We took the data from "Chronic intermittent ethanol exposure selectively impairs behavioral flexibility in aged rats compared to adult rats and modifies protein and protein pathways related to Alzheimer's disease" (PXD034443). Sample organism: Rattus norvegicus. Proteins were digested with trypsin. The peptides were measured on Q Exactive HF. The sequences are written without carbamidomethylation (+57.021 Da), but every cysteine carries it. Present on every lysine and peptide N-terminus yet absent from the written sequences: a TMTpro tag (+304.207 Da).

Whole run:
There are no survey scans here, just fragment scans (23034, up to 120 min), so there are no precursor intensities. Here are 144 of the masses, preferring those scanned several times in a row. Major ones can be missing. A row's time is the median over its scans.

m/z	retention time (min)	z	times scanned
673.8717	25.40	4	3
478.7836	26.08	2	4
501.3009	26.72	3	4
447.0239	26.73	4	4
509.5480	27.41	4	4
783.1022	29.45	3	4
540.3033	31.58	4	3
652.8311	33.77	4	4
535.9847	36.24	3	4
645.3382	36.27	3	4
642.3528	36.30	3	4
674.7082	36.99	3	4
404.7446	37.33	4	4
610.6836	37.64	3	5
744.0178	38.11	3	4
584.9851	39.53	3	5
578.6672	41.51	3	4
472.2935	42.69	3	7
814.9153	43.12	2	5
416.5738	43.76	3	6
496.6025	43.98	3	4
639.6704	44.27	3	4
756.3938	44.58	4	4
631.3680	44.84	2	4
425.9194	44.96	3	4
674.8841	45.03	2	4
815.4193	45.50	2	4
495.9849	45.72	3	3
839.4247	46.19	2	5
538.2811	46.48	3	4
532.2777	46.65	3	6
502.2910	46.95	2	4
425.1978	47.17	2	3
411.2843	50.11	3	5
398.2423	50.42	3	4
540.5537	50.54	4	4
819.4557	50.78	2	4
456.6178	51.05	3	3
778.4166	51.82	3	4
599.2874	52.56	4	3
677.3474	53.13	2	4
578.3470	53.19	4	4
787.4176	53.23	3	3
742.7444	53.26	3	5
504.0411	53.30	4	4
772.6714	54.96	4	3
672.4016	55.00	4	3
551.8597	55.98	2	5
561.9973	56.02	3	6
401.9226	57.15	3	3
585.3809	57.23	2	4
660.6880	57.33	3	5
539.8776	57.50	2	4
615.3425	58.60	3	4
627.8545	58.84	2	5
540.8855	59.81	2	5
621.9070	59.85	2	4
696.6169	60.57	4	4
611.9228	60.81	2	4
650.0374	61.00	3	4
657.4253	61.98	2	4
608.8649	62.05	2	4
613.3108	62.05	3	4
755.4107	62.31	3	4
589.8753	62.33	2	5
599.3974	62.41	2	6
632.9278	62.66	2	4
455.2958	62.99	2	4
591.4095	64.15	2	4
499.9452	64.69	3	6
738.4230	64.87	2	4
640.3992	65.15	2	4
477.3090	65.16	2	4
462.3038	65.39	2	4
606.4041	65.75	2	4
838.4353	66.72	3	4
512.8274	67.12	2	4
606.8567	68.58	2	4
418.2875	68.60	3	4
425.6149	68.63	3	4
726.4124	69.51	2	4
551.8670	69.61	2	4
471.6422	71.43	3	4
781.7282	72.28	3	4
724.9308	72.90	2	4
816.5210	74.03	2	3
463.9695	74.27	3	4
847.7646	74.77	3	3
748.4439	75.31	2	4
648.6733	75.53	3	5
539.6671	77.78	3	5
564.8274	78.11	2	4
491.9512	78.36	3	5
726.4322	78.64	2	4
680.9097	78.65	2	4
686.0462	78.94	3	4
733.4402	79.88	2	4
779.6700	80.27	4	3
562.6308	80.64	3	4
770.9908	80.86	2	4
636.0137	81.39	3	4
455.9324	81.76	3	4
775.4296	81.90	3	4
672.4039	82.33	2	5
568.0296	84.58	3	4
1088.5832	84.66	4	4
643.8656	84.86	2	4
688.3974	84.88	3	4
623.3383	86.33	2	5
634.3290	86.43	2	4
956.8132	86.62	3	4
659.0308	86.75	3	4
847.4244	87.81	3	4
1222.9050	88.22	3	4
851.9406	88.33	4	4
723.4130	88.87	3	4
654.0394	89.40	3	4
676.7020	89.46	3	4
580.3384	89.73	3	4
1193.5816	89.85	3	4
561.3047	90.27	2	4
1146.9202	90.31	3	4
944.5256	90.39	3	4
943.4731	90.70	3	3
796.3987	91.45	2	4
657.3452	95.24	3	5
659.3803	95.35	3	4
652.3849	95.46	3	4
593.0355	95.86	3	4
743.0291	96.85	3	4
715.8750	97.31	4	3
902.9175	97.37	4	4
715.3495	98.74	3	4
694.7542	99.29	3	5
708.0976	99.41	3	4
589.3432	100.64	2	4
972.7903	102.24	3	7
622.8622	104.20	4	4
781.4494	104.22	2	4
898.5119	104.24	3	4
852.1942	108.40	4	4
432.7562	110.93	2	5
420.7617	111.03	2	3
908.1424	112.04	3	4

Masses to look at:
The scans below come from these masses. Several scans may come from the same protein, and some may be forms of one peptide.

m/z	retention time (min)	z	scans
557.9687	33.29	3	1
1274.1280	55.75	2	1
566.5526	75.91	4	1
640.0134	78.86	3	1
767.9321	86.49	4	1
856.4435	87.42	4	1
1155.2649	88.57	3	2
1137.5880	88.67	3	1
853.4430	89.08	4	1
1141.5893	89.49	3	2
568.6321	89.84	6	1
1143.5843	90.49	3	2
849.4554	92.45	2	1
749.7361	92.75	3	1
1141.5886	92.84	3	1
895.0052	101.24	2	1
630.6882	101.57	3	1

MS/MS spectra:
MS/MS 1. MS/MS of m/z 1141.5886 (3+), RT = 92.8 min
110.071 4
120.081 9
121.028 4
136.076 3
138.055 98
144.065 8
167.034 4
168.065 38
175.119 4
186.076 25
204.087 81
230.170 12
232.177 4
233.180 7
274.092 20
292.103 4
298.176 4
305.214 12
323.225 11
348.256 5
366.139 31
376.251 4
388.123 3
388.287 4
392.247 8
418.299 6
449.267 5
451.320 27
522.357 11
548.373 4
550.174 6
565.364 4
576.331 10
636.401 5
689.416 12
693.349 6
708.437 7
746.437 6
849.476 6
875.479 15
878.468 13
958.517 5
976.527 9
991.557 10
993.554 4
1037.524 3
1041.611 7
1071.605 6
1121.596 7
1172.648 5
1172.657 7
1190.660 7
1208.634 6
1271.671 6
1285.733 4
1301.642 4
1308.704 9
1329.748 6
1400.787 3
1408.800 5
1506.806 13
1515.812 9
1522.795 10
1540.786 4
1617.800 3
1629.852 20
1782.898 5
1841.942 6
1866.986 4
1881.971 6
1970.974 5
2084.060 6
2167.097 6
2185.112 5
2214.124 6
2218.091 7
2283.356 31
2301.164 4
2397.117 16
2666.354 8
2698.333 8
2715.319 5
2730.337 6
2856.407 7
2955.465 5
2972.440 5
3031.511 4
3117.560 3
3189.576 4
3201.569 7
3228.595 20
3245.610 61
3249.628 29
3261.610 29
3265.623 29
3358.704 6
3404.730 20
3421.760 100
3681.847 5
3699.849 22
Fragment matches: {"451.320": "y1 +K", "522.357": "y2 +A", "708.437": "y3 +W", "1121.596": "y8", "1208.634": "y9 +S", "1540.786": "y12 +FGQ", "3031.511": "y25", "392.247": "b1 +S", "449.267": "b2 +G", "878.468": "b6", "991.557": "b7 +I", "1522.795": "b11", "2715.319": "b23", "2972.440": "b25 +WA", "120.081": "imm F", "305.214": "tag ion"}
Candidate: SGPFGQIFRP(+15.99)DNFVFGQSGAGNNWAK (35%); none of these (65%)
Protein: Tubulin beta-2A chain (Tubb2a, P85108) (or a close relative), if the peptide is right

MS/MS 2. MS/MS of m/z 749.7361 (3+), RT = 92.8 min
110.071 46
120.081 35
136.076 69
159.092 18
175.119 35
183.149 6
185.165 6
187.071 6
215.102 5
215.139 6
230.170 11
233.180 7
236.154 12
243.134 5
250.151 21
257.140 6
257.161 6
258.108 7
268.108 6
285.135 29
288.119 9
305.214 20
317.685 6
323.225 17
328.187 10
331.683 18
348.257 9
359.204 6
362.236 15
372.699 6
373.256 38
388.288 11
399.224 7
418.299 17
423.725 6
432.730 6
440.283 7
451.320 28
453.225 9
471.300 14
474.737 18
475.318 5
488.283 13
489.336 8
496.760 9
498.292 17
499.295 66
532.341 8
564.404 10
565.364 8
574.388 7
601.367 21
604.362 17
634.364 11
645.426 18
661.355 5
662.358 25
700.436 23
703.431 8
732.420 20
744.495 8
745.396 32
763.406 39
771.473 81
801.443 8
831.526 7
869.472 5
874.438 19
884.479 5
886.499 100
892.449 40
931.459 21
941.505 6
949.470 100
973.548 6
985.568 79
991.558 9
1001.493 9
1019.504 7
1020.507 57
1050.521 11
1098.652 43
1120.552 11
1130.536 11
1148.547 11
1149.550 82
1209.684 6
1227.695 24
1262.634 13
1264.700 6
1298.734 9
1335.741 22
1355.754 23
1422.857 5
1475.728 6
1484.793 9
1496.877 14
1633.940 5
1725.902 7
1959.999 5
Fragment matches: {"175.119": "y1 +R", "373.256": "y3 +VV", "488.283": "y4 +D", "601.367": "y5 +L", "700.436": "y6 +V", "771.473": "y7 +A", "886.499": "y8 +D", "985.568": "y9 +V", "1098.652": "y10 +L", "1227.695": "y11 +E", "1298.734": "y12 +A", "1355.754": "y13 +G", "1484.793": "y14 +E", "362.236": "b1 +G", "499.295": "b2 +H", "250.151": "b2++", "662.358": "b3 +Y", "331.683": "b3++", "763.406": "b4 +T", "892.449": "b5 +E", "949.470": "b6 +G", "1020.507": "b7 +A", "1149.550": "b8 +E", "1262.634": "b9 +L", "257.161": "y2-NH3", "869.472": "y8-NH3", "1209.684": "y11-H2O", "745.396": "b4-H2O", "874.438": "b5-H2O", "931.459": "b6-H2O", "471.300": "a2", "634.364": "a3", "187.071": "internal EG", "215.102": "internal VD", "215.139": "internal EL-CO", "243.134": "internal EL", "258.108": "internal EGA", "288.119": "internal TEG", "328.187": "internal LVD", "399.224": "internal LVDA", "110.071": "imm H", "136.076": "imm Y", "305.214": "tag ion"}
Candidate: GHYTEGAELVDAVLDVVR (99%)
Protein: a variant or close relative of Tubulin beta-2A chain (Tubb2a, P85108)

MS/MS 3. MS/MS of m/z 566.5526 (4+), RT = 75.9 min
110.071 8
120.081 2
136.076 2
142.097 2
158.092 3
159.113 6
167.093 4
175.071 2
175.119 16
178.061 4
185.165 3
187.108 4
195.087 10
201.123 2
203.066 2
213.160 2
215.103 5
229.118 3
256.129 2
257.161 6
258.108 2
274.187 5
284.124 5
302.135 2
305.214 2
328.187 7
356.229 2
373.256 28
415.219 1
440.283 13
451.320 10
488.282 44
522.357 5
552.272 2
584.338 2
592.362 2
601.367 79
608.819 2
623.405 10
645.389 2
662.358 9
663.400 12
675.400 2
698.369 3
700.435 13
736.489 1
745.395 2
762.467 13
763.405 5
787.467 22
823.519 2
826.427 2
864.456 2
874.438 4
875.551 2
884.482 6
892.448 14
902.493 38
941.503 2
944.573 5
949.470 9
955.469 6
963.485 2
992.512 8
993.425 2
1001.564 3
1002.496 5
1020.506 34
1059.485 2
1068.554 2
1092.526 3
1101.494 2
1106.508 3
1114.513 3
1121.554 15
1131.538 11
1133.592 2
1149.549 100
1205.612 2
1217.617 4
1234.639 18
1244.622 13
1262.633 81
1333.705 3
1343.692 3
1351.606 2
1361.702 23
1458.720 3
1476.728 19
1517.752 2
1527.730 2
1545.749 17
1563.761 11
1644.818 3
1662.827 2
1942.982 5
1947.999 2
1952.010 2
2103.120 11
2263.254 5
Fragment matches: {"175.119": "y1 +R", "274.187": "y2 +V", "373.256": "y3 +V", "488.282": "y4 +D", "601.367": "y5 +L", "700.435": "y6 +V", "787.467": "y7 +S", "902.493": "y8 +D", "1001.564": "y9 +V", "662.358": "b3 +GHY", "763.405": "b4 +T", "892.448": "b5 +E", "949.470": "b6 +G", "1020.506": "b7 +A", "1149.549": "b8 +E", "1262.633": "b9 +L", "1361.702": "b10 +V", "1476.728": "b11 +D", "1563.761": "b12 +S", "1662.827": "b13 +V", "158.092": "y1-NH3", "257.161": "y2-NH3", "356.229": "y3-NH3", "584.338": "y5-NH3", "884.482": "y8-H2O", "745.395": "b4-H2O", "874.438": "b5-H2O", "1002.496": "b7-H2O", "1131.538": "b8-H2O", "1244.622": "b9-H2O", "1343.692": "b10-H2O", "1458.720": "b11-H2O", "1545.749": "b12-H2O", "1644.818": "b13-H2O", "864.456": "a5", "992.512": "a7", "1121.554": "a8", "1234.639": "a9", "1333.705": "a10", "159.113": "internal SV-CO", "175.071": "internal DS-CO", "185.165": "internal LV-CO", "187.108": "internal SV", "201.123": "internal LD-CO", "203.066": "internal DS", "213.160": "internal LV", "215.103": "internal VD", "229.118": "internal LD", "258.108": "internal EGA", "284.124": "internal VDS-H2O", "302.135": "internal VDS", "328.187": "internal LVD", "415.219": "internal LVDS", "110.071": "imm H", "136.076": "imm Y", "305.214": "tag ion"}
Candidate: GHYTEGAELVDSVLDVVR (99%)
Protein: Tubulin beta-2A chain (Tubb2a, P85108) (or a close relative)

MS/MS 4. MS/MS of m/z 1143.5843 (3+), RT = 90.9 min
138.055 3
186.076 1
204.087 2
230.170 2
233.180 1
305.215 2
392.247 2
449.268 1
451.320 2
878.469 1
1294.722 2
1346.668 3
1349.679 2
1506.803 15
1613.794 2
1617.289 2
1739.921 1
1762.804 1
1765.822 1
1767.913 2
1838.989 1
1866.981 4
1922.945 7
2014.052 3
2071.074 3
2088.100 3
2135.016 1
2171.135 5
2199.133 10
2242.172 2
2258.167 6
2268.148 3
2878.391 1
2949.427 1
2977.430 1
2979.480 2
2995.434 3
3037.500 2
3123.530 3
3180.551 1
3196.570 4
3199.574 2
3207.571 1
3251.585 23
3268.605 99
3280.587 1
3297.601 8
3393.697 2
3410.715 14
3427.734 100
Fragment matches: no assignments
Candidate: unassigned

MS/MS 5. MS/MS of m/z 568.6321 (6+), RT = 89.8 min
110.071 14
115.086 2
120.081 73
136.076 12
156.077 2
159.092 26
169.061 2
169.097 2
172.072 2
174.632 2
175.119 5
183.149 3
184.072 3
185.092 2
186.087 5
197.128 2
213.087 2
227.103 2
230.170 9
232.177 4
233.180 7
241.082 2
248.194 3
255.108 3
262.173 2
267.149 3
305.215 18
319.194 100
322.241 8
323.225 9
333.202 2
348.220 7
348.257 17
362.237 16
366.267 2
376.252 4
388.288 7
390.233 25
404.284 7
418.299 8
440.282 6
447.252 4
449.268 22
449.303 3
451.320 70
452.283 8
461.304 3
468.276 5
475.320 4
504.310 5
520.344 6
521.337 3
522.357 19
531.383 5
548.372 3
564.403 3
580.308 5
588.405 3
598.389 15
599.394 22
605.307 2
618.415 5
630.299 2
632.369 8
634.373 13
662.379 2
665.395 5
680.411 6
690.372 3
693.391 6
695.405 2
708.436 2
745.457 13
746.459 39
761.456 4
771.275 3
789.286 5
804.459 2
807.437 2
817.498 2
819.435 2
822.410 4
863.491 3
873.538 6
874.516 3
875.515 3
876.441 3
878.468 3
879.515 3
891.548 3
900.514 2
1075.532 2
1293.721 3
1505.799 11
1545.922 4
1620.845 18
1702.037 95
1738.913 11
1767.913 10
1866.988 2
Fragment matches: {"451.320": "y1 +K", "522.357": "y2 +A", "708.436": "y3 +W", "449.268": "b2 +SG", "693.391": "b4 +PF", "878.468": "b6 +GQ", "1620.845": "b12", "1767.913": "b13 +F", "1866.988": "b14 +V", "665.395": "a4", "186.087": "internal GAG", "120.081": "imm F", "159.092": "imm W", "305.215": "tag ion"}
Candidate: SGPFGQIFRPDNFVFGQSGAGNNWAK (90%)
Protein: Tubulin beta-2A chain (Tubb2a, P85108) (or a close relative)

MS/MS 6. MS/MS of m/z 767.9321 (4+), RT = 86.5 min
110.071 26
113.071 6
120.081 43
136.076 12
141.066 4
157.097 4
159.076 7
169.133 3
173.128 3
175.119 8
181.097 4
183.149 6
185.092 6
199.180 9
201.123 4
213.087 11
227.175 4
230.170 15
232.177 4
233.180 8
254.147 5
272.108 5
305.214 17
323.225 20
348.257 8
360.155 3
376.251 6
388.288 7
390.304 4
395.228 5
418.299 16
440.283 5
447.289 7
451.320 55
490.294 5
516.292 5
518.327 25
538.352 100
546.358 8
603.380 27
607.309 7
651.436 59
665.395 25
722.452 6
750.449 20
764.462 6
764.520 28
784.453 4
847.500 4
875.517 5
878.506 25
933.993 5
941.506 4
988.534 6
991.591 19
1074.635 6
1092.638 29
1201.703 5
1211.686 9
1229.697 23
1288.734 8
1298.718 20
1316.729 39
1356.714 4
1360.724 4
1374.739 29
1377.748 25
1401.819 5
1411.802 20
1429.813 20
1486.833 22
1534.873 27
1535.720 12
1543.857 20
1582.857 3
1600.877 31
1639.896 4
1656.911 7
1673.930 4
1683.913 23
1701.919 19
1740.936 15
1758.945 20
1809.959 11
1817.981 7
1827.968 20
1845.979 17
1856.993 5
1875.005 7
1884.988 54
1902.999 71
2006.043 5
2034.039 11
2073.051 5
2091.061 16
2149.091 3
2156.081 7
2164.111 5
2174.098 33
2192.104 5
Fragment matches: {"451.320": "y1 +K", "538.352": "y2 +S", "651.436": "y3 +I", "764.520": "y4 +L", "1639.896": "y15", "418.299": "b1 +L", "546.358": "b2 +Q", "603.380": "b3 +G", "750.449": "b4 +F", "878.506": "b5 +Q", "991.591": "b6 +L", "1092.638": "b7 +T", "1229.697": "b8 +H", "1316.729": "b9 +S", "1429.813": "b10 +L", "1486.833": "b11 +G", "1543.857": "b12 +G", "1600.877": "b13 +G", "1701.919": "b14 +T", "1758.945": "b15 +G", "1845.979": "b16 +S", "1902.999": "b17 +G", "2034.039": "b18 +M", "2091.061": "b19 +G", "2192.104": "b20 +T", "1074.635": "b7-H2O", "1211.686": "b8-H2O", "1298.718": "b9-H2O", "1411.802": "b10-H2O", "1683.913": "b14-H2O", "1740.936": "b15-H2O", "1827.968": "b16-H2O", "1884.988": "b17-H2O", "2073.051": "b19-H2O", "2174.098": "b20-H2O", "390.304": "a1", "722.452": "a4", "1201.703": "a8", "1288.734": "a9", "1401.819": "a10", "1673.930": "a14", "1817.981": "a16", "1875.005": "a17", "2006.043": "a18", "2164.111": "a20", "141.066": "internal GT-H2O", "159.076": "internal GT", "173.128": "internal SL-CO", "199.180": "internal LL-CO", "201.123": "internal SL", "227.175": "internal LL", "110.071": "imm H", "120.081": "imm F", "305.214": "tag ion"}
Candidate: LQGFQLTHSLGGGTGSGMGTLLISK (99%)
Protein: Tubulin beta-2A chain (Tubb2a, P85108) (or a close relative)

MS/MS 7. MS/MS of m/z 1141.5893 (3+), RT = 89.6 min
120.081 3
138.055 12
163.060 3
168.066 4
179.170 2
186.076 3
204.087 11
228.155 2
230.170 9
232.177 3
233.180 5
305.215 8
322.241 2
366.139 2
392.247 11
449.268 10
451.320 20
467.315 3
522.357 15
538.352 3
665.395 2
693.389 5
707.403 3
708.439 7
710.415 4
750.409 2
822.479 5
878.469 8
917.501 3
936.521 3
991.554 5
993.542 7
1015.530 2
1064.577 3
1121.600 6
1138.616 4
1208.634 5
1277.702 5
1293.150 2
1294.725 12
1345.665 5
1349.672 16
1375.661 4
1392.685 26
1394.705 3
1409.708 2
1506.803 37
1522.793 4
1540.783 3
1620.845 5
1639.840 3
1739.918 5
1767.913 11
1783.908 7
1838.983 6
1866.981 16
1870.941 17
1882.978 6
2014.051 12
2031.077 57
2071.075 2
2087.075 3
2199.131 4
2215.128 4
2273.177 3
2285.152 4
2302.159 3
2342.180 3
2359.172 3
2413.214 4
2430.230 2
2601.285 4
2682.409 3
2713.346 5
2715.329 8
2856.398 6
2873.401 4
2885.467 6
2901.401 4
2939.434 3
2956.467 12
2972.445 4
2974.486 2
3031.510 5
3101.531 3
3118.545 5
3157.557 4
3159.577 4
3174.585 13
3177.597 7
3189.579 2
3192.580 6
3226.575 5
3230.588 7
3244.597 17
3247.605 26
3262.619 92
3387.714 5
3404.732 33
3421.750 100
Fragment matches: no assignments
Candidate: none found

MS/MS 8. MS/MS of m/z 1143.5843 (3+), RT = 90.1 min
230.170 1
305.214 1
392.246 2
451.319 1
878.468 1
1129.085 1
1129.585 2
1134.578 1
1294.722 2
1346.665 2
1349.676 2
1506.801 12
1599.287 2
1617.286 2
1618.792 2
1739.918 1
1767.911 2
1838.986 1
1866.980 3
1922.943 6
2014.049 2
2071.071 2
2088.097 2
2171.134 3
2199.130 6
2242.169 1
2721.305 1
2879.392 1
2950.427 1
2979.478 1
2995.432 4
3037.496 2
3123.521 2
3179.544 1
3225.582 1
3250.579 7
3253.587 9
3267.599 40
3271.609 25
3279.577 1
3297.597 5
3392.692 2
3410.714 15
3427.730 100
Fragment matches: no assignments
Candidate: no peptide assigned

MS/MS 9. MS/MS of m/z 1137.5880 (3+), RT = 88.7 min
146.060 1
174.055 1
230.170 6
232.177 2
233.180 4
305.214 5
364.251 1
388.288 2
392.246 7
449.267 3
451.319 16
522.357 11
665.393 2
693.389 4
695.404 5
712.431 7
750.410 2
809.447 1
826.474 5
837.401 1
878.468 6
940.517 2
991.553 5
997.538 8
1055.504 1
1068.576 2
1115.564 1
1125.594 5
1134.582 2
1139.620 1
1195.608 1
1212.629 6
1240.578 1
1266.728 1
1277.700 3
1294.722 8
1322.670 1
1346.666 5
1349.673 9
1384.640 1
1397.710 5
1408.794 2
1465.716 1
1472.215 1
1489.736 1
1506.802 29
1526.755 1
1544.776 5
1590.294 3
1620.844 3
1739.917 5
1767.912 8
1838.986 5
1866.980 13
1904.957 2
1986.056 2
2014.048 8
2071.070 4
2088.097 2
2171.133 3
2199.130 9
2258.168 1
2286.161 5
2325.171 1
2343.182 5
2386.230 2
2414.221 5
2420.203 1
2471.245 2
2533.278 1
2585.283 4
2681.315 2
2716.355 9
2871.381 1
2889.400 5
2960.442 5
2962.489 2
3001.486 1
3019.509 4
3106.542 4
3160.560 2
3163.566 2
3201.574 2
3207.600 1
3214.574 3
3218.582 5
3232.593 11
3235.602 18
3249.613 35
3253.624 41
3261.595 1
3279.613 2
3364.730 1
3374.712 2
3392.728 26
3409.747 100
Against scan 5, this peptide measures about 3.99 Da heavier. Recurring here: scan 5's b2, b4, b6, b12, b13, b14, y1 and y2. Moved by the same mass: that scan's y3 to 712.431.
Fragment matches: {"451.319": "y1 +K", "522.357": "y2 +A", "712.431": "y3 +W(+3.99)", "826.474": "y4 +N", "940.517": "y5 +N", "997.538": "y6 +G", "1068.576": "y7 +A", "1125.594": "y8 +G", "1212.629": "y9 +S", "1397.710": "y11 +GQ", "1544.776": "y12 +F", "1904.957": "y15 +NFV", "2420.203": "y19", "2533.278": "y20 +I", "2962.489": "y24", "3019.509": "y25 +G", "392.246": "b1 +S", "449.267": "b2 +G", "693.389": "b4 +PF", "750.410": "b5 +G", "878.468": "b6 +Q", "991.553": "b7 +I", "1294.722": "b9 +FR", "1506.802": "b11 +PD", "1620.844": "b12 +N", "1767.912": "b13 +F", "1866.980": "b14 +V", "2014.048": "b15 +F", "2071.070": "b16 +G", "2199.130": "b17 +Q", "2286.161": "b18 +S", "2343.182": "b19 +G", "2414.221": "b20 +A", "2471.245": "b21 +G", "2585.283": "b22 +N", "2889.400": "b24 +NW(+3.99)", "2960.442": "b25 +A", "695.404": "y3-NH3", "809.447": "y4-NH3", "1195.608": "y9-NH3", "1322.670": "y10-H2O", "1526.755": "y12-H2O", "3001.486": "y25-H2O", "1277.700": "b9-NH3", "1134.582": "b18-H2O++", "2325.171": "b19-H2O", "2681.315": "b23-H2O", "2871.381": "b24-H2O", "1472.215": "b25-NH3++", "364.251": "a1", "665.393": "a4", "1266.728": "a9", "1739.917": "a13", "1838.986": "a14", "1986.056": "a15", "2171.133": "a17", "2258.168": "a18", "2386.230": "a20", "305.214": "tag ion"}
Candidate: SGPFGQIFRPDNFVFGQSGAGNNW(+3.99)AK (90%)
Protein: Tubulin beta-2A chain (Tubb2a, P85108) (or a close relative)

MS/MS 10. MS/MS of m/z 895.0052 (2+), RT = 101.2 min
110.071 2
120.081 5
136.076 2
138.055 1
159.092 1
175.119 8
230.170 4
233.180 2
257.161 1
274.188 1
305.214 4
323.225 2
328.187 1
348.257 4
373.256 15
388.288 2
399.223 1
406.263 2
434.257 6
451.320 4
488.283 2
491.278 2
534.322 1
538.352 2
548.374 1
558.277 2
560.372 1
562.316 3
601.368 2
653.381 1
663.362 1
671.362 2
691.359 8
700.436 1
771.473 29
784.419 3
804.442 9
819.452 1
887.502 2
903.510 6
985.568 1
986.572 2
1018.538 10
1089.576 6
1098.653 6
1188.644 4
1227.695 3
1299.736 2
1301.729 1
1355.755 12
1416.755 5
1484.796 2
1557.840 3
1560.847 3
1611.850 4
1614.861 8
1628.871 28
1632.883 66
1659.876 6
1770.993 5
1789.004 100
Compared with scan 2, this peptide measures about 458.19 Da lighter. Shared peaks include scan 2's y4, y5, y6, y7, y9, y10, y11 and y13. Moved by the same mass: that scan's b5 to 434.257 (b1 here), b6 to 491.278 (b2 here), b7 to 562.316 (b3 here), b8 to 691.359 (b4 here), b9 to 804.442 (b5 here).
Fragment matches: {"175.119": "y1 +R", "274.188": "y2 +V", "373.256": "y3 +V", "488.283": "y4 +D", "601.368": "y5 +L", "700.436": "y6 +V", "771.473": "y7 +A", "985.568": "y9 +VD", "1098.653": "y10 +L", "1227.695": "y11 +E", "1355.755": "y13 +GA", "434.257": "b1 +E", "491.278": "b2 +G", "562.316": "b3 +A", "691.359": "b4 +E", "804.442": "b5 +L", "903.510": "b6 +V", "1018.538": "b7 +D", "1089.576": "b8 +A", "1188.644": "b9 +V", "1301.729": "b10 +L", "1416.755": "b11 +D", "257.161": "y2-NH3", "406.263": "a1", "534.322": "a3", "663.362": "a4", "1789.004": "p", "328.187": "internal LVD", "399.223": "internal LVDA", "305.214": "tag ion"}
Candidate: EGAELVDAVLDVVR (99%)
Protein: a variant or close relative of Tubulin beta-2A chain (Tubb2a, P85108)

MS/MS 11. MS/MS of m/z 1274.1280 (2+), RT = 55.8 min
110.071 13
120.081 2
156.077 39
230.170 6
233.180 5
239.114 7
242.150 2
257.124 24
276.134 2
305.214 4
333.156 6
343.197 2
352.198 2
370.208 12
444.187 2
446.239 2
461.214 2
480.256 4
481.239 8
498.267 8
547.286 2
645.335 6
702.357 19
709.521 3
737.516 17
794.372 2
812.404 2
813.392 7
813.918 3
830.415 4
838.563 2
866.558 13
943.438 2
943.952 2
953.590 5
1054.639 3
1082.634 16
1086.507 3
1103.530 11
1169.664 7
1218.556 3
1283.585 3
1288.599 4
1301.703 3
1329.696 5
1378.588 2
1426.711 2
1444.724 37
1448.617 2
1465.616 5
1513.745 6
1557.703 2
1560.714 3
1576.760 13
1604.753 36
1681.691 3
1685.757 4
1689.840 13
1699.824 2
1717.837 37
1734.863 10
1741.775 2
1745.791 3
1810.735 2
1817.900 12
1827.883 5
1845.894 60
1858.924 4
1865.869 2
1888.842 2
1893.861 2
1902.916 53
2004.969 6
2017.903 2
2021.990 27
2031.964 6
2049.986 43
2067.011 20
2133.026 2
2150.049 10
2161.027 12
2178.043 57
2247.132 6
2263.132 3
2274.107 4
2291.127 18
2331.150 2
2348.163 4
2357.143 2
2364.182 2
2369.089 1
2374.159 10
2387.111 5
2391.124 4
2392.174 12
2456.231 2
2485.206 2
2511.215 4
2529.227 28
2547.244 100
Fragment matches: {"156.077": "y1 +H", "257.124": "y2 +T", "370.208": "y3 +L", "498.267": "y4 +Q", "645.335": "y5 +F", "702.357": "y6 +G", "830.415": "y7 +Q", "1103.530": "y9 +CL", "1218.556": "y10 +D", "1378.588": "y11 +C", "1465.616": "y12 +S", "1681.691": "y14 +SE", "1810.735": "y15 +E", "737.516": "b1 +K", "866.558": "b2 +E", "953.590": "b3 +S", "1082.634": "b4 +E", "1169.664": "b5 +S", "1329.696": "b6 +C", "1444.724": "b7 +D", "1604.753": "b8 +C", "1717.837": "b9 +L", "1845.894": "b10 +Q", "1902.916": "b11 +G", "2049.986": "b12 +F", "2178.043": "b13 +Q", "2291.127": "b14 +L", "2392.174": "b15 +T", "239.114": "y2-H2O", "352.198": "y3-H2O", "480.256": "y4-H2O", "481.239": "y4-NH3", "812.404": "y7-H2O", "813.392": "y7-NH3", "1086.507": "y9-NH3", "1426.711": "b7-H2O", "794.372": "b8-NH3++", "1699.824": "b9-H2O", "1827.883": "b10-H2O", "2031.964": "b12-H2O", "2161.027": "b13-NH3", "2274.107": "b14-NH3", "2374.159": "b15-H2O", "709.521": "a1", "838.563": "a2", "1054.639": "a4", "1301.703": "a6", "1576.760": "a8", "1689.840": "a9", "1817.900": "a10", "2021.990": "a12", "2150.049": "a13", "2263.132": "a14", "2364.182": "a15", "2547.244": "p", "242.150": "internal LQ", "276.134": "internal FQ", "333.156": "internal QGF", "343.197": "internal QLT", "446.239": "internal LQGF", "461.214": "internal QGFQ", "110.071": "imm H", "120.081": "imm F", "305.214": "tag ion"}
Candidate: KESESCDCLQGFQLTH (99%)
Protein: Tubulin beta-2A chain (Tubb2a, P85108) (or a close relative)

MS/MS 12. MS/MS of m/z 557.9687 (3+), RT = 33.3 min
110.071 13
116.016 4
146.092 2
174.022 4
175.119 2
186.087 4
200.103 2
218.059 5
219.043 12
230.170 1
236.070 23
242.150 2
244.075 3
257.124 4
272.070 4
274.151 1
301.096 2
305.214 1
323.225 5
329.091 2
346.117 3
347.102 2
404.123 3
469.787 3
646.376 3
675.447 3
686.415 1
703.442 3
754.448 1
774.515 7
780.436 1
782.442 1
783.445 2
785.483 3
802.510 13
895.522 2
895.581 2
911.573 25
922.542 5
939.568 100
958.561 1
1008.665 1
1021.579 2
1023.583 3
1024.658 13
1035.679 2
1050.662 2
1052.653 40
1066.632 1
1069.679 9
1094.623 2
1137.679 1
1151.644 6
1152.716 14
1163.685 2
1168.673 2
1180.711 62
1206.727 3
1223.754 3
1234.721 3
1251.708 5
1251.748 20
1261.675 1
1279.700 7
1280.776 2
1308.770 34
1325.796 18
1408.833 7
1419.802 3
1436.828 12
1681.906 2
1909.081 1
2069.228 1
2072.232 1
Fragment matches: {"236.070": "y2 +CG", "703.442": "b3 +REI", "802.510": "b4 +V", "939.568": "b5 +H", "1052.653": "b6 +I", "1180.711": "b7 +Q", "1251.748": "b8 +A", "1308.770": "b9 +G", "1436.828": "b10 +Q", "218.059": "y2-H2O", "346.117": "y3-H2O", "347.102": "y3-NH3", "404.123": "y4-NH3", "686.415": "b3-NH3", "785.483": "b4-NH3", "922.542": "b5-NH3", "1163.685": "b7-NH3", "1234.721": "b8-NH3", "646.376": "b9-NH3++", "1419.802": "b10-NH3", "675.447": "a3", "774.515": "a4", "911.573": "a5", "1024.658": "a6", "1152.716": "a7", "1223.754": "a8", "1280.776": "a9", "1408.833": "a10", "186.087": "internal GQ", "200.103": "internal QA", "242.150": "internal IQ", "257.124": "internal QAG", "110.071": "imm H", "305.214": "tag ion"}
Candidate: REIVHIQAGQCG (50%); REIVHLQAGQCG (50%)
Protein: Tubulin beta-2A chain (Tubb2a, P85108) (or a close relative)

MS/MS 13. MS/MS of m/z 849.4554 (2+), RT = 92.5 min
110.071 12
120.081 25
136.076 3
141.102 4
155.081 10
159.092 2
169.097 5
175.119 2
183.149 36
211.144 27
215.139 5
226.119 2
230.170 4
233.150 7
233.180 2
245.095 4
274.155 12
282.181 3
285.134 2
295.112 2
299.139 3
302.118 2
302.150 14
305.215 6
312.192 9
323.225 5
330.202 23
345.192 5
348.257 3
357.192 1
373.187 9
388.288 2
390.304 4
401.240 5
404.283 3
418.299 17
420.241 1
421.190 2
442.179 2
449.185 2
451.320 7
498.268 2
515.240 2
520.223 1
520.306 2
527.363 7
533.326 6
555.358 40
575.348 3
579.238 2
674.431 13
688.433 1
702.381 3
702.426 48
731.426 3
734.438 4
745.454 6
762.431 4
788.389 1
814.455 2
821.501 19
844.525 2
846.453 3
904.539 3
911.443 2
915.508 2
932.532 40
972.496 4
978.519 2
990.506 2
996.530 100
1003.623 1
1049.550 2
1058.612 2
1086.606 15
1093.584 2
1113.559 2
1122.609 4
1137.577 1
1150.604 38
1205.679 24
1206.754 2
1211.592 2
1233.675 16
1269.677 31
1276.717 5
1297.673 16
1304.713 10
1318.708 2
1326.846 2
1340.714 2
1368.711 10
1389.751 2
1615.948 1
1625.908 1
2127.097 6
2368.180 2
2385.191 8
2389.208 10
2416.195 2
Fragment matches: {"233.150": "y2 +LT", "330.202": "y3 +P", "401.240": "y4 +A", "702.381": "y7 +PGF", "418.299": "b1 +L", "555.358": "b2 +H", "702.426": "b3 +F", "996.530": "b5 +FM(+15.99)", "1093.584": "b6 +P", "1150.604": "b7 +G", "1297.673": "b8 +F", "1368.711": "b9 +A", "215.139": "y2-H2O", "312.192": "y3-H2O", "932.532": "b5-CH4SO", "978.519": "b5-H2O", "1086.606": "b7-CH4SO", "1233.675": "b8-CH4SO", "1304.713": "b9-CH4SO", "390.304": "a1", "527.363": "a2", "674.431": "a3", "1122.609": "a7", "1269.677": "a8", "1340.714": "a9", "141.102": "internal AP-CO", "155.081": "internal PG", "169.097": "internal AP", "183.149": "internal PL-CO", "211.144": "internal PL", "245.095": "internal M(+15.99)P", "282.181": "internal APL", "285.134": "internal HF", "295.112": "internal FM(+15.99)", "302.118": "internal M(+15.99)PG", "302.150": "internal PGF", "373.187": "internal PGFA", "442.179": "internal FFM(+15.99)", "449.185": "internal FM(+15.99)PG", "579.238": "internal HFFM(+15.99)", "110.071": "imm H", "120.081": "imm F", "305.215": "tag ion"}
Candidate: LHFFM(+15.99)PGFAPLT (99%)
Protein: Tubulin beta-2A chain (Tubb2a, P85108) (or a close relative)

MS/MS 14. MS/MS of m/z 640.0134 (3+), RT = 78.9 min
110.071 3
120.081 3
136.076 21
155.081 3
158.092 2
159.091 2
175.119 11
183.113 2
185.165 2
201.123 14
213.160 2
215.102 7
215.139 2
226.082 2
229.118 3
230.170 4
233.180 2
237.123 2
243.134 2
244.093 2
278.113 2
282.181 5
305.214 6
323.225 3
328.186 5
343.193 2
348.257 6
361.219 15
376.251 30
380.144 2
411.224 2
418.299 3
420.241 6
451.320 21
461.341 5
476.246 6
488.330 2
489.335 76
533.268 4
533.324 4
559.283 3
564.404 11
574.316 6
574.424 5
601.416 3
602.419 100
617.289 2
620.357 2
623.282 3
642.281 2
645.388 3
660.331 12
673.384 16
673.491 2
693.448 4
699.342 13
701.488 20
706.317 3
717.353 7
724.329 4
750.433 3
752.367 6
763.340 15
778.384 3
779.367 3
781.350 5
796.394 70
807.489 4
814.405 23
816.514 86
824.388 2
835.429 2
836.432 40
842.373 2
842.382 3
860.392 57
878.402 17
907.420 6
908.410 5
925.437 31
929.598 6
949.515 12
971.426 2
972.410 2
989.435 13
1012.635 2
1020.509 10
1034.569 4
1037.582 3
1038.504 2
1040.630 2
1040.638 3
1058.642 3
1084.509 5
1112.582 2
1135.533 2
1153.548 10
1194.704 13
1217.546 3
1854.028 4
Fragment matches: {"175.119": "y1 +R", "361.219": "y3 +SV", "476.246": "y4 +D", "623.282": "y5 +M(+15.99)", "706.317": "y6 +T(-18.01)", "763.340": "y7 +G", "860.392": "y8 +P", "989.435": "y9 +E", "1217.546": "y11 +DL", "376.251": "b1 +A", "489.335": "b2 +I", "602.419": "b3 +L", "701.488": "b4 +V", "816.514": "b5 +D", "929.598": "b6 +L", "1058.642": "b7 +E", "158.092": "y1-NH3", "559.283": "y5-CH4SO", "699.342": "y7-CH4SO", "796.394": "y8-CH4SO", "842.382": "y8-H2O", "925.437": "y9-CH4SO", "971.426": "y9-H2O", "972.410": "y9-NH3", "1084.509": "y10-H2O", "1153.548": "y11-CH4SO", "1040.630": "b7-H2O", "1194.704": "b9-H2O", "348.257": "a1", "461.341": "a2", "574.424": "a3", "673.491": "a4", "155.081": "internal PG", "185.165": "internal LV-CO", "201.123": "internal DL-CO", "213.160": "internal LV", "215.102": "internal VD", "215.139": "internal LE-CO", "229.118": "internal DL", "243.134": "internal LE", "328.186": "internal LVD", "305.214": "tag ion"}
Candidate: AILVDLEPGT(-18.01)M(+15.99)DSVR (40%); AILVDLE(-18.01)PGTM(+15.99)DSVR (10%); none of these (50%)
Protein: Tubulin beta-2A chain (Tubb2a, P85108) (or a close relative), if the peptide is right

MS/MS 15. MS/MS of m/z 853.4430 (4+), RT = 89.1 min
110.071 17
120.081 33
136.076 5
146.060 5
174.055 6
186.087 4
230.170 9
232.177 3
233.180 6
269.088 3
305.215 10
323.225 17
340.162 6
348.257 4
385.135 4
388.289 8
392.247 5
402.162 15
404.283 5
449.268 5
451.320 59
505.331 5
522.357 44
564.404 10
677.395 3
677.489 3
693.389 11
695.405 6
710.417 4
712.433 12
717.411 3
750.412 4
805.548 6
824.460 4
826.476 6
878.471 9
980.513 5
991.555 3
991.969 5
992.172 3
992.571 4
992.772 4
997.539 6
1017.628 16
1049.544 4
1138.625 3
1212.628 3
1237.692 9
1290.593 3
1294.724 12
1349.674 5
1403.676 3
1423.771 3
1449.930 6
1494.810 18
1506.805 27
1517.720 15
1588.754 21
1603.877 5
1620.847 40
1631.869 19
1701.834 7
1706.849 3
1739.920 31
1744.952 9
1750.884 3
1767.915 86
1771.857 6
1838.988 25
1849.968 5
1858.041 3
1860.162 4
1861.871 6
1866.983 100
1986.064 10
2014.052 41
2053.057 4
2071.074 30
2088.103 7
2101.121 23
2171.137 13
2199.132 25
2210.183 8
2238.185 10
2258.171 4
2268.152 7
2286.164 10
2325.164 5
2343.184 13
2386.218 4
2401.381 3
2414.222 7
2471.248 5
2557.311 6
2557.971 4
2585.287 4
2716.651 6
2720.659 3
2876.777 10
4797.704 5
Same neutral mass as scan 9, at another charge and at about the same time. Recurring here: that scan's b21, b22, y1, y2, y3, y4, y6 and y9.
Fragment matches: {"451.320": "y1 +K", "522.357": "y2 +A", "712.433": "y3 +W(+3.99)", "826.476": "y4 +N", "997.539": "y6 +GN", "1212.628": "y9 +SGA", "392.247": "b1 +S", "449.268": "b2 +G", "693.389": "b4 +PF", "750.412": "b5 +G", "878.471": "b6 +Q", "991.555": "b7 +I", "1138.625": "b8 +F", "1294.724": "b9 +R", "1506.805": "b11 +PD", "1620.847": "b12 +N", "1767.915": "b13 +F", "1866.983": "b14 +V", "2014.052": "b15 +F", "2071.074": "b16 +G", "2199.132": "b17 +Q", "2286.164": "b18 +S", "2343.184": "b19 +G", "2414.222": "b20 +A", "2471.248": "b21 +G", "2585.287": "b22 +N", "505.331": "y2-NH3", "695.405": "y3-NH3", "980.513": "y6-NH3", "1750.884": "b13-NH3", "1849.968": "b14-NH3", "2053.057": "b16-H2O", "2268.152": "b18-H2O", "2325.164": "b19-H2O", "1739.920": "a13", "1838.988": "a14", "1986.064": "a15", "2171.137": "a17", "2258.171": "a18", "2386.218": "a20", "186.087": "internal GQ", "120.081": "imm F", "305.215": "tag ion"}
Candidate: SGPFGQIFRPDNFVFGQSGAGNNW(+3.99)AK (90%)
Protein: Tubulin beta-2A chain (Tubb2a, P85108) (or a close relative)

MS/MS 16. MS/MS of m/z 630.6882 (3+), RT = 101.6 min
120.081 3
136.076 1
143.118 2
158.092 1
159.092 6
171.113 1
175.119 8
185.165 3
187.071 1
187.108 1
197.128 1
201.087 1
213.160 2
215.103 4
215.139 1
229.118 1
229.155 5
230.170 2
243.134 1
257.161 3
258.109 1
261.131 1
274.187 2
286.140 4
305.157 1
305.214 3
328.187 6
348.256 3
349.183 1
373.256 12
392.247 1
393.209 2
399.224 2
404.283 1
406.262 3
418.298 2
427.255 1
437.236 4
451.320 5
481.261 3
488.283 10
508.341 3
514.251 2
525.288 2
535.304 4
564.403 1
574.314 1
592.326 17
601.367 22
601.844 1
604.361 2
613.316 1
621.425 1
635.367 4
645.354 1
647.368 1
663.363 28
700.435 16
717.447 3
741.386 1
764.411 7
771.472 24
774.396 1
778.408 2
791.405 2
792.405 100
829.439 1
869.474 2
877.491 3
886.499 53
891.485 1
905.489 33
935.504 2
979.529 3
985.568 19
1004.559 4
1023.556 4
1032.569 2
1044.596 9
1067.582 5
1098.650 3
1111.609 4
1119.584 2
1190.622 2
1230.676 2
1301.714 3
Compared with scan 10, the neutral mass is about 101.05 Da heavier. Recurring here: scan 10's y2, y3, y4, y5, y6, y7, y9 and y10. Shifted by that mass: that scan's b1 to 535.304 (b2 here), b2 to 592.326 (b3 here), b3 to 663.363 (b4 here), b4 to 792.405 (b5 here), b5 to 905.489 (b6 here).
Fragment matches: {"175.119": "y1 +R", "274.187": "y2 +V", "373.256": "y3 +V", "488.283": "y4 +D", "601.367": "y5 +L", "700.435": "y6 +V", "771.472": "y7 +A", "886.499": "y8 +D", "985.568": "y9 +V", "1098.650": "y10 +L", "406.262": "b1 +T", "535.304": "b2 +E", "592.326": "b3 +G", "663.363": "b4 +A", "792.405": "b5 +E", "905.489": "b6 +L", "1004.559": "b7 +V", "1119.584": "b8 +D", "1190.622": "b9 +A", "158.092": "y1-NH3", "257.161": "y2-NH3", "869.474": "y8-NH3", "574.314": "b3-H2O", "645.354": "b4-H2O", "774.396": "b5-H2O", "635.367": "a4", "764.411": "a5", "877.491": "a6", "143.118": "internal AV-CO", "171.113": "internal AV", "185.165": "internal LV-CO", "187.071": "internal EG", "187.108": "internal VD-CO", "201.087": "internal AE", "213.160": "internal LV", "215.103": "internal VD", "215.139": "internal EL-CO", "229.118": "internal LD", "243.134": "internal EL", "258.109": "internal EGA", "286.140": "internal VDA", "328.187": "internal LVD", "399.224": "internal LVDA", "427.255": "internal VLDV", "305.214": "tag ion"}
Candidate: TEGAELVDAVLDVVR (99%)
Protein: a variant or close relative of Tubulin beta-2A chain (Tubb2a, P85108)

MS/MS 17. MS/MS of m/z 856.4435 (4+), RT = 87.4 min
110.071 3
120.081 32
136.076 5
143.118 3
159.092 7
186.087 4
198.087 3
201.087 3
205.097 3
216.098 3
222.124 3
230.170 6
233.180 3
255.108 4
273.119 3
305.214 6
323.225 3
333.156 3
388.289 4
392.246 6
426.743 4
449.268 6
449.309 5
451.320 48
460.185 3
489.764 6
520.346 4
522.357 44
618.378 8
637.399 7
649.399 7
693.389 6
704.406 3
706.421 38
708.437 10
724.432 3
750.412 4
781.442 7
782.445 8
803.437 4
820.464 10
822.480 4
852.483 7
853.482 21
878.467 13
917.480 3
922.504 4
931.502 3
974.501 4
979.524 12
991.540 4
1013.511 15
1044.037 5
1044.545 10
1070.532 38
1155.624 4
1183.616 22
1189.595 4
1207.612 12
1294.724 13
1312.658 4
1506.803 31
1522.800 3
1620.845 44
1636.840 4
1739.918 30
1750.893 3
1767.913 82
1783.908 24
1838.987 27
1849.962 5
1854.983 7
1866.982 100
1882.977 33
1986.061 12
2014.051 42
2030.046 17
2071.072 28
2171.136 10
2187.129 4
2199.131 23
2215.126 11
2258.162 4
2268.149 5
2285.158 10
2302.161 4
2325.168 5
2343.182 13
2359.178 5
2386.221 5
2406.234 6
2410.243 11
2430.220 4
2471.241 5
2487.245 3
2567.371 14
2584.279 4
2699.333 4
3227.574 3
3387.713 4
Fragment matches: {"451.320": "y1 +K", "522.357": "y2 +A", "724.432": "y3 +W(+15.99)", "2285.158": "y18", "392.246": "b1 +S", "449.268": "b2 +G", "693.389": "b4 +PF", "750.412": "b5 +G", "878.467": "b6 +Q", "1294.724": "b9 +IFR", "1506.803": "b11 +PD", "1620.845": "b12 +N", "1767.913": "b13 +F", "1866.982": "b14 +V", "2014.051": "b15 +F", "2071.072": "b16 +G", "2199.131": "b17 +Q", "2343.182": "b19 +SG", "1207.612": "b20++ +A", "2471.241": "b21 +G", "2699.333": "b23 +NN", "706.421": "y3-H2O", "820.464": "y4-H2O", "1750.893": "b13-NH3", "1849.962": "b14-NH3", "2268.149": "b18-H2O", "2325.168": "b19-H2O", "1739.918": "a13", "1838.987": "a14", "1986.061": "a15", "2171.136": "a17", "186.087": "internal GQ", "198.087": "internal QS-H2O", "205.097": "internal FG", "216.098": "internal QS", "255.108": "internal GQS-H2O", "273.119": "internal GQS", "333.156": "internal FGQ", "120.081": "imm F", "159.092": "imm W", "305.214": "tag ion"}
Candidate: SGPFGQIFRPDNFVFGQSGAGNNW(+15.99)AK (40%); SGPFGQIFRP(+15.99)DNFVFGQSGAGNNWAK (20%); none of these (40%)
Protein: Tubulin beta-2A chain (Tubb2a, P85108) (or a close relative), if the peptide is right

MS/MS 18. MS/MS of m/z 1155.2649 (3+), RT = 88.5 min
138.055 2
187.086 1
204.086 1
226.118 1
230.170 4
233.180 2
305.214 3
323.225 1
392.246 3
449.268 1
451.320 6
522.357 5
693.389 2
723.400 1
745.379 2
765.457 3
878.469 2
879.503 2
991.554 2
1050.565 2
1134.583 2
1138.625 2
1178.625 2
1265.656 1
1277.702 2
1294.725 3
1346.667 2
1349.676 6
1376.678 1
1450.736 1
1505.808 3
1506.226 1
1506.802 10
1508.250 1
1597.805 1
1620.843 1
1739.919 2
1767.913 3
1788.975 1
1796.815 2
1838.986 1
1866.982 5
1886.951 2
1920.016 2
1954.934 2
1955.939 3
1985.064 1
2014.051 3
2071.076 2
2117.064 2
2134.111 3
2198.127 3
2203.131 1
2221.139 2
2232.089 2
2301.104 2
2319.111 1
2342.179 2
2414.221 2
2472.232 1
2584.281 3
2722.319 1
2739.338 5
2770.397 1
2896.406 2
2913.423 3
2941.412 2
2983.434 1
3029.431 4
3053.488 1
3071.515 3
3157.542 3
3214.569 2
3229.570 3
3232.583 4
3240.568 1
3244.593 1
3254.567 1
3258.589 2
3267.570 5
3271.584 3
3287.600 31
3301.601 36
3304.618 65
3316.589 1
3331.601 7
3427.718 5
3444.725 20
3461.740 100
Fragment matches: no assignments
Candidate: unknown

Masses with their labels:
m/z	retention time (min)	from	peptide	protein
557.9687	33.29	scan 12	REIVHIQAGQCG (I or L uncertain)	Tubb2a (or a close relative)
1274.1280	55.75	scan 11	KESESCDCLQGFQLTH	Tubb2a (or a close relative)
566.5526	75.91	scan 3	GHYTEGAELVDSVLDVVR	Tubb2a (or a close relative)
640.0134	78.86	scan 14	AILVDLEPGT(-18.01)M(+15.99)DSVR (only a guess)	Tubb2a (or a close relative), if the peptide is right
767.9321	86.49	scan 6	LQGFQLTHSLGGGTGSGMGTLLISK	Tubb2a (or a close relative)
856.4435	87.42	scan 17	SGPFGQIFRPDNFVFGQSGAGNNW(+15.99)AK (only a guess)	Tubb2a (or a close relative), if the peptide is right
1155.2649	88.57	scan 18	unknown	-
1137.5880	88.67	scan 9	SGPFGQIFRPDNFVFGQSGAGNNW(+3.99)AK	Tubb2a (or a close relative)
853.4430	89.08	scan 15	SGPFGQIFRPDNFVFGQSGAGNNW(+3.99)AK	Tubb2a (or a close relative)
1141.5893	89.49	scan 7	unknown	-
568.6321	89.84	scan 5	SGPFGQIFRPDNFVFGQSGAGNNWAK	Tubb2a (or a close relative)
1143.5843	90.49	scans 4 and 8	unknown	-
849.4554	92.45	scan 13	LHFFM(+15.99)PGFAPLT	Tubb2a (or a close relative)
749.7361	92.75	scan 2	GHYTEGAELVDAVLDVVR	a variant or close relative of Tubb2a
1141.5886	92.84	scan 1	SGPFGQIFRP(+15.99)DNFVFGQSGAGNNWAK (only a guess)	Tubb2a (or a close relative), if the peptide is right
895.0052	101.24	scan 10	EGAELVDAVLDVVR	a variant or close relative of Tubb2a
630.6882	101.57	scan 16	TEGAELVDAVLDVVR	a variant or close relative of Tubb2a

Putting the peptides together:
- Scans 2, 3, 5, 6, 9, 10, 11, 12, 13, 15 and 16: 9 peptides of Tubulin beta-2A chain (Tubb2a, P85108) or of its close relatives. Scans 1, 14 and 17 may belong here too.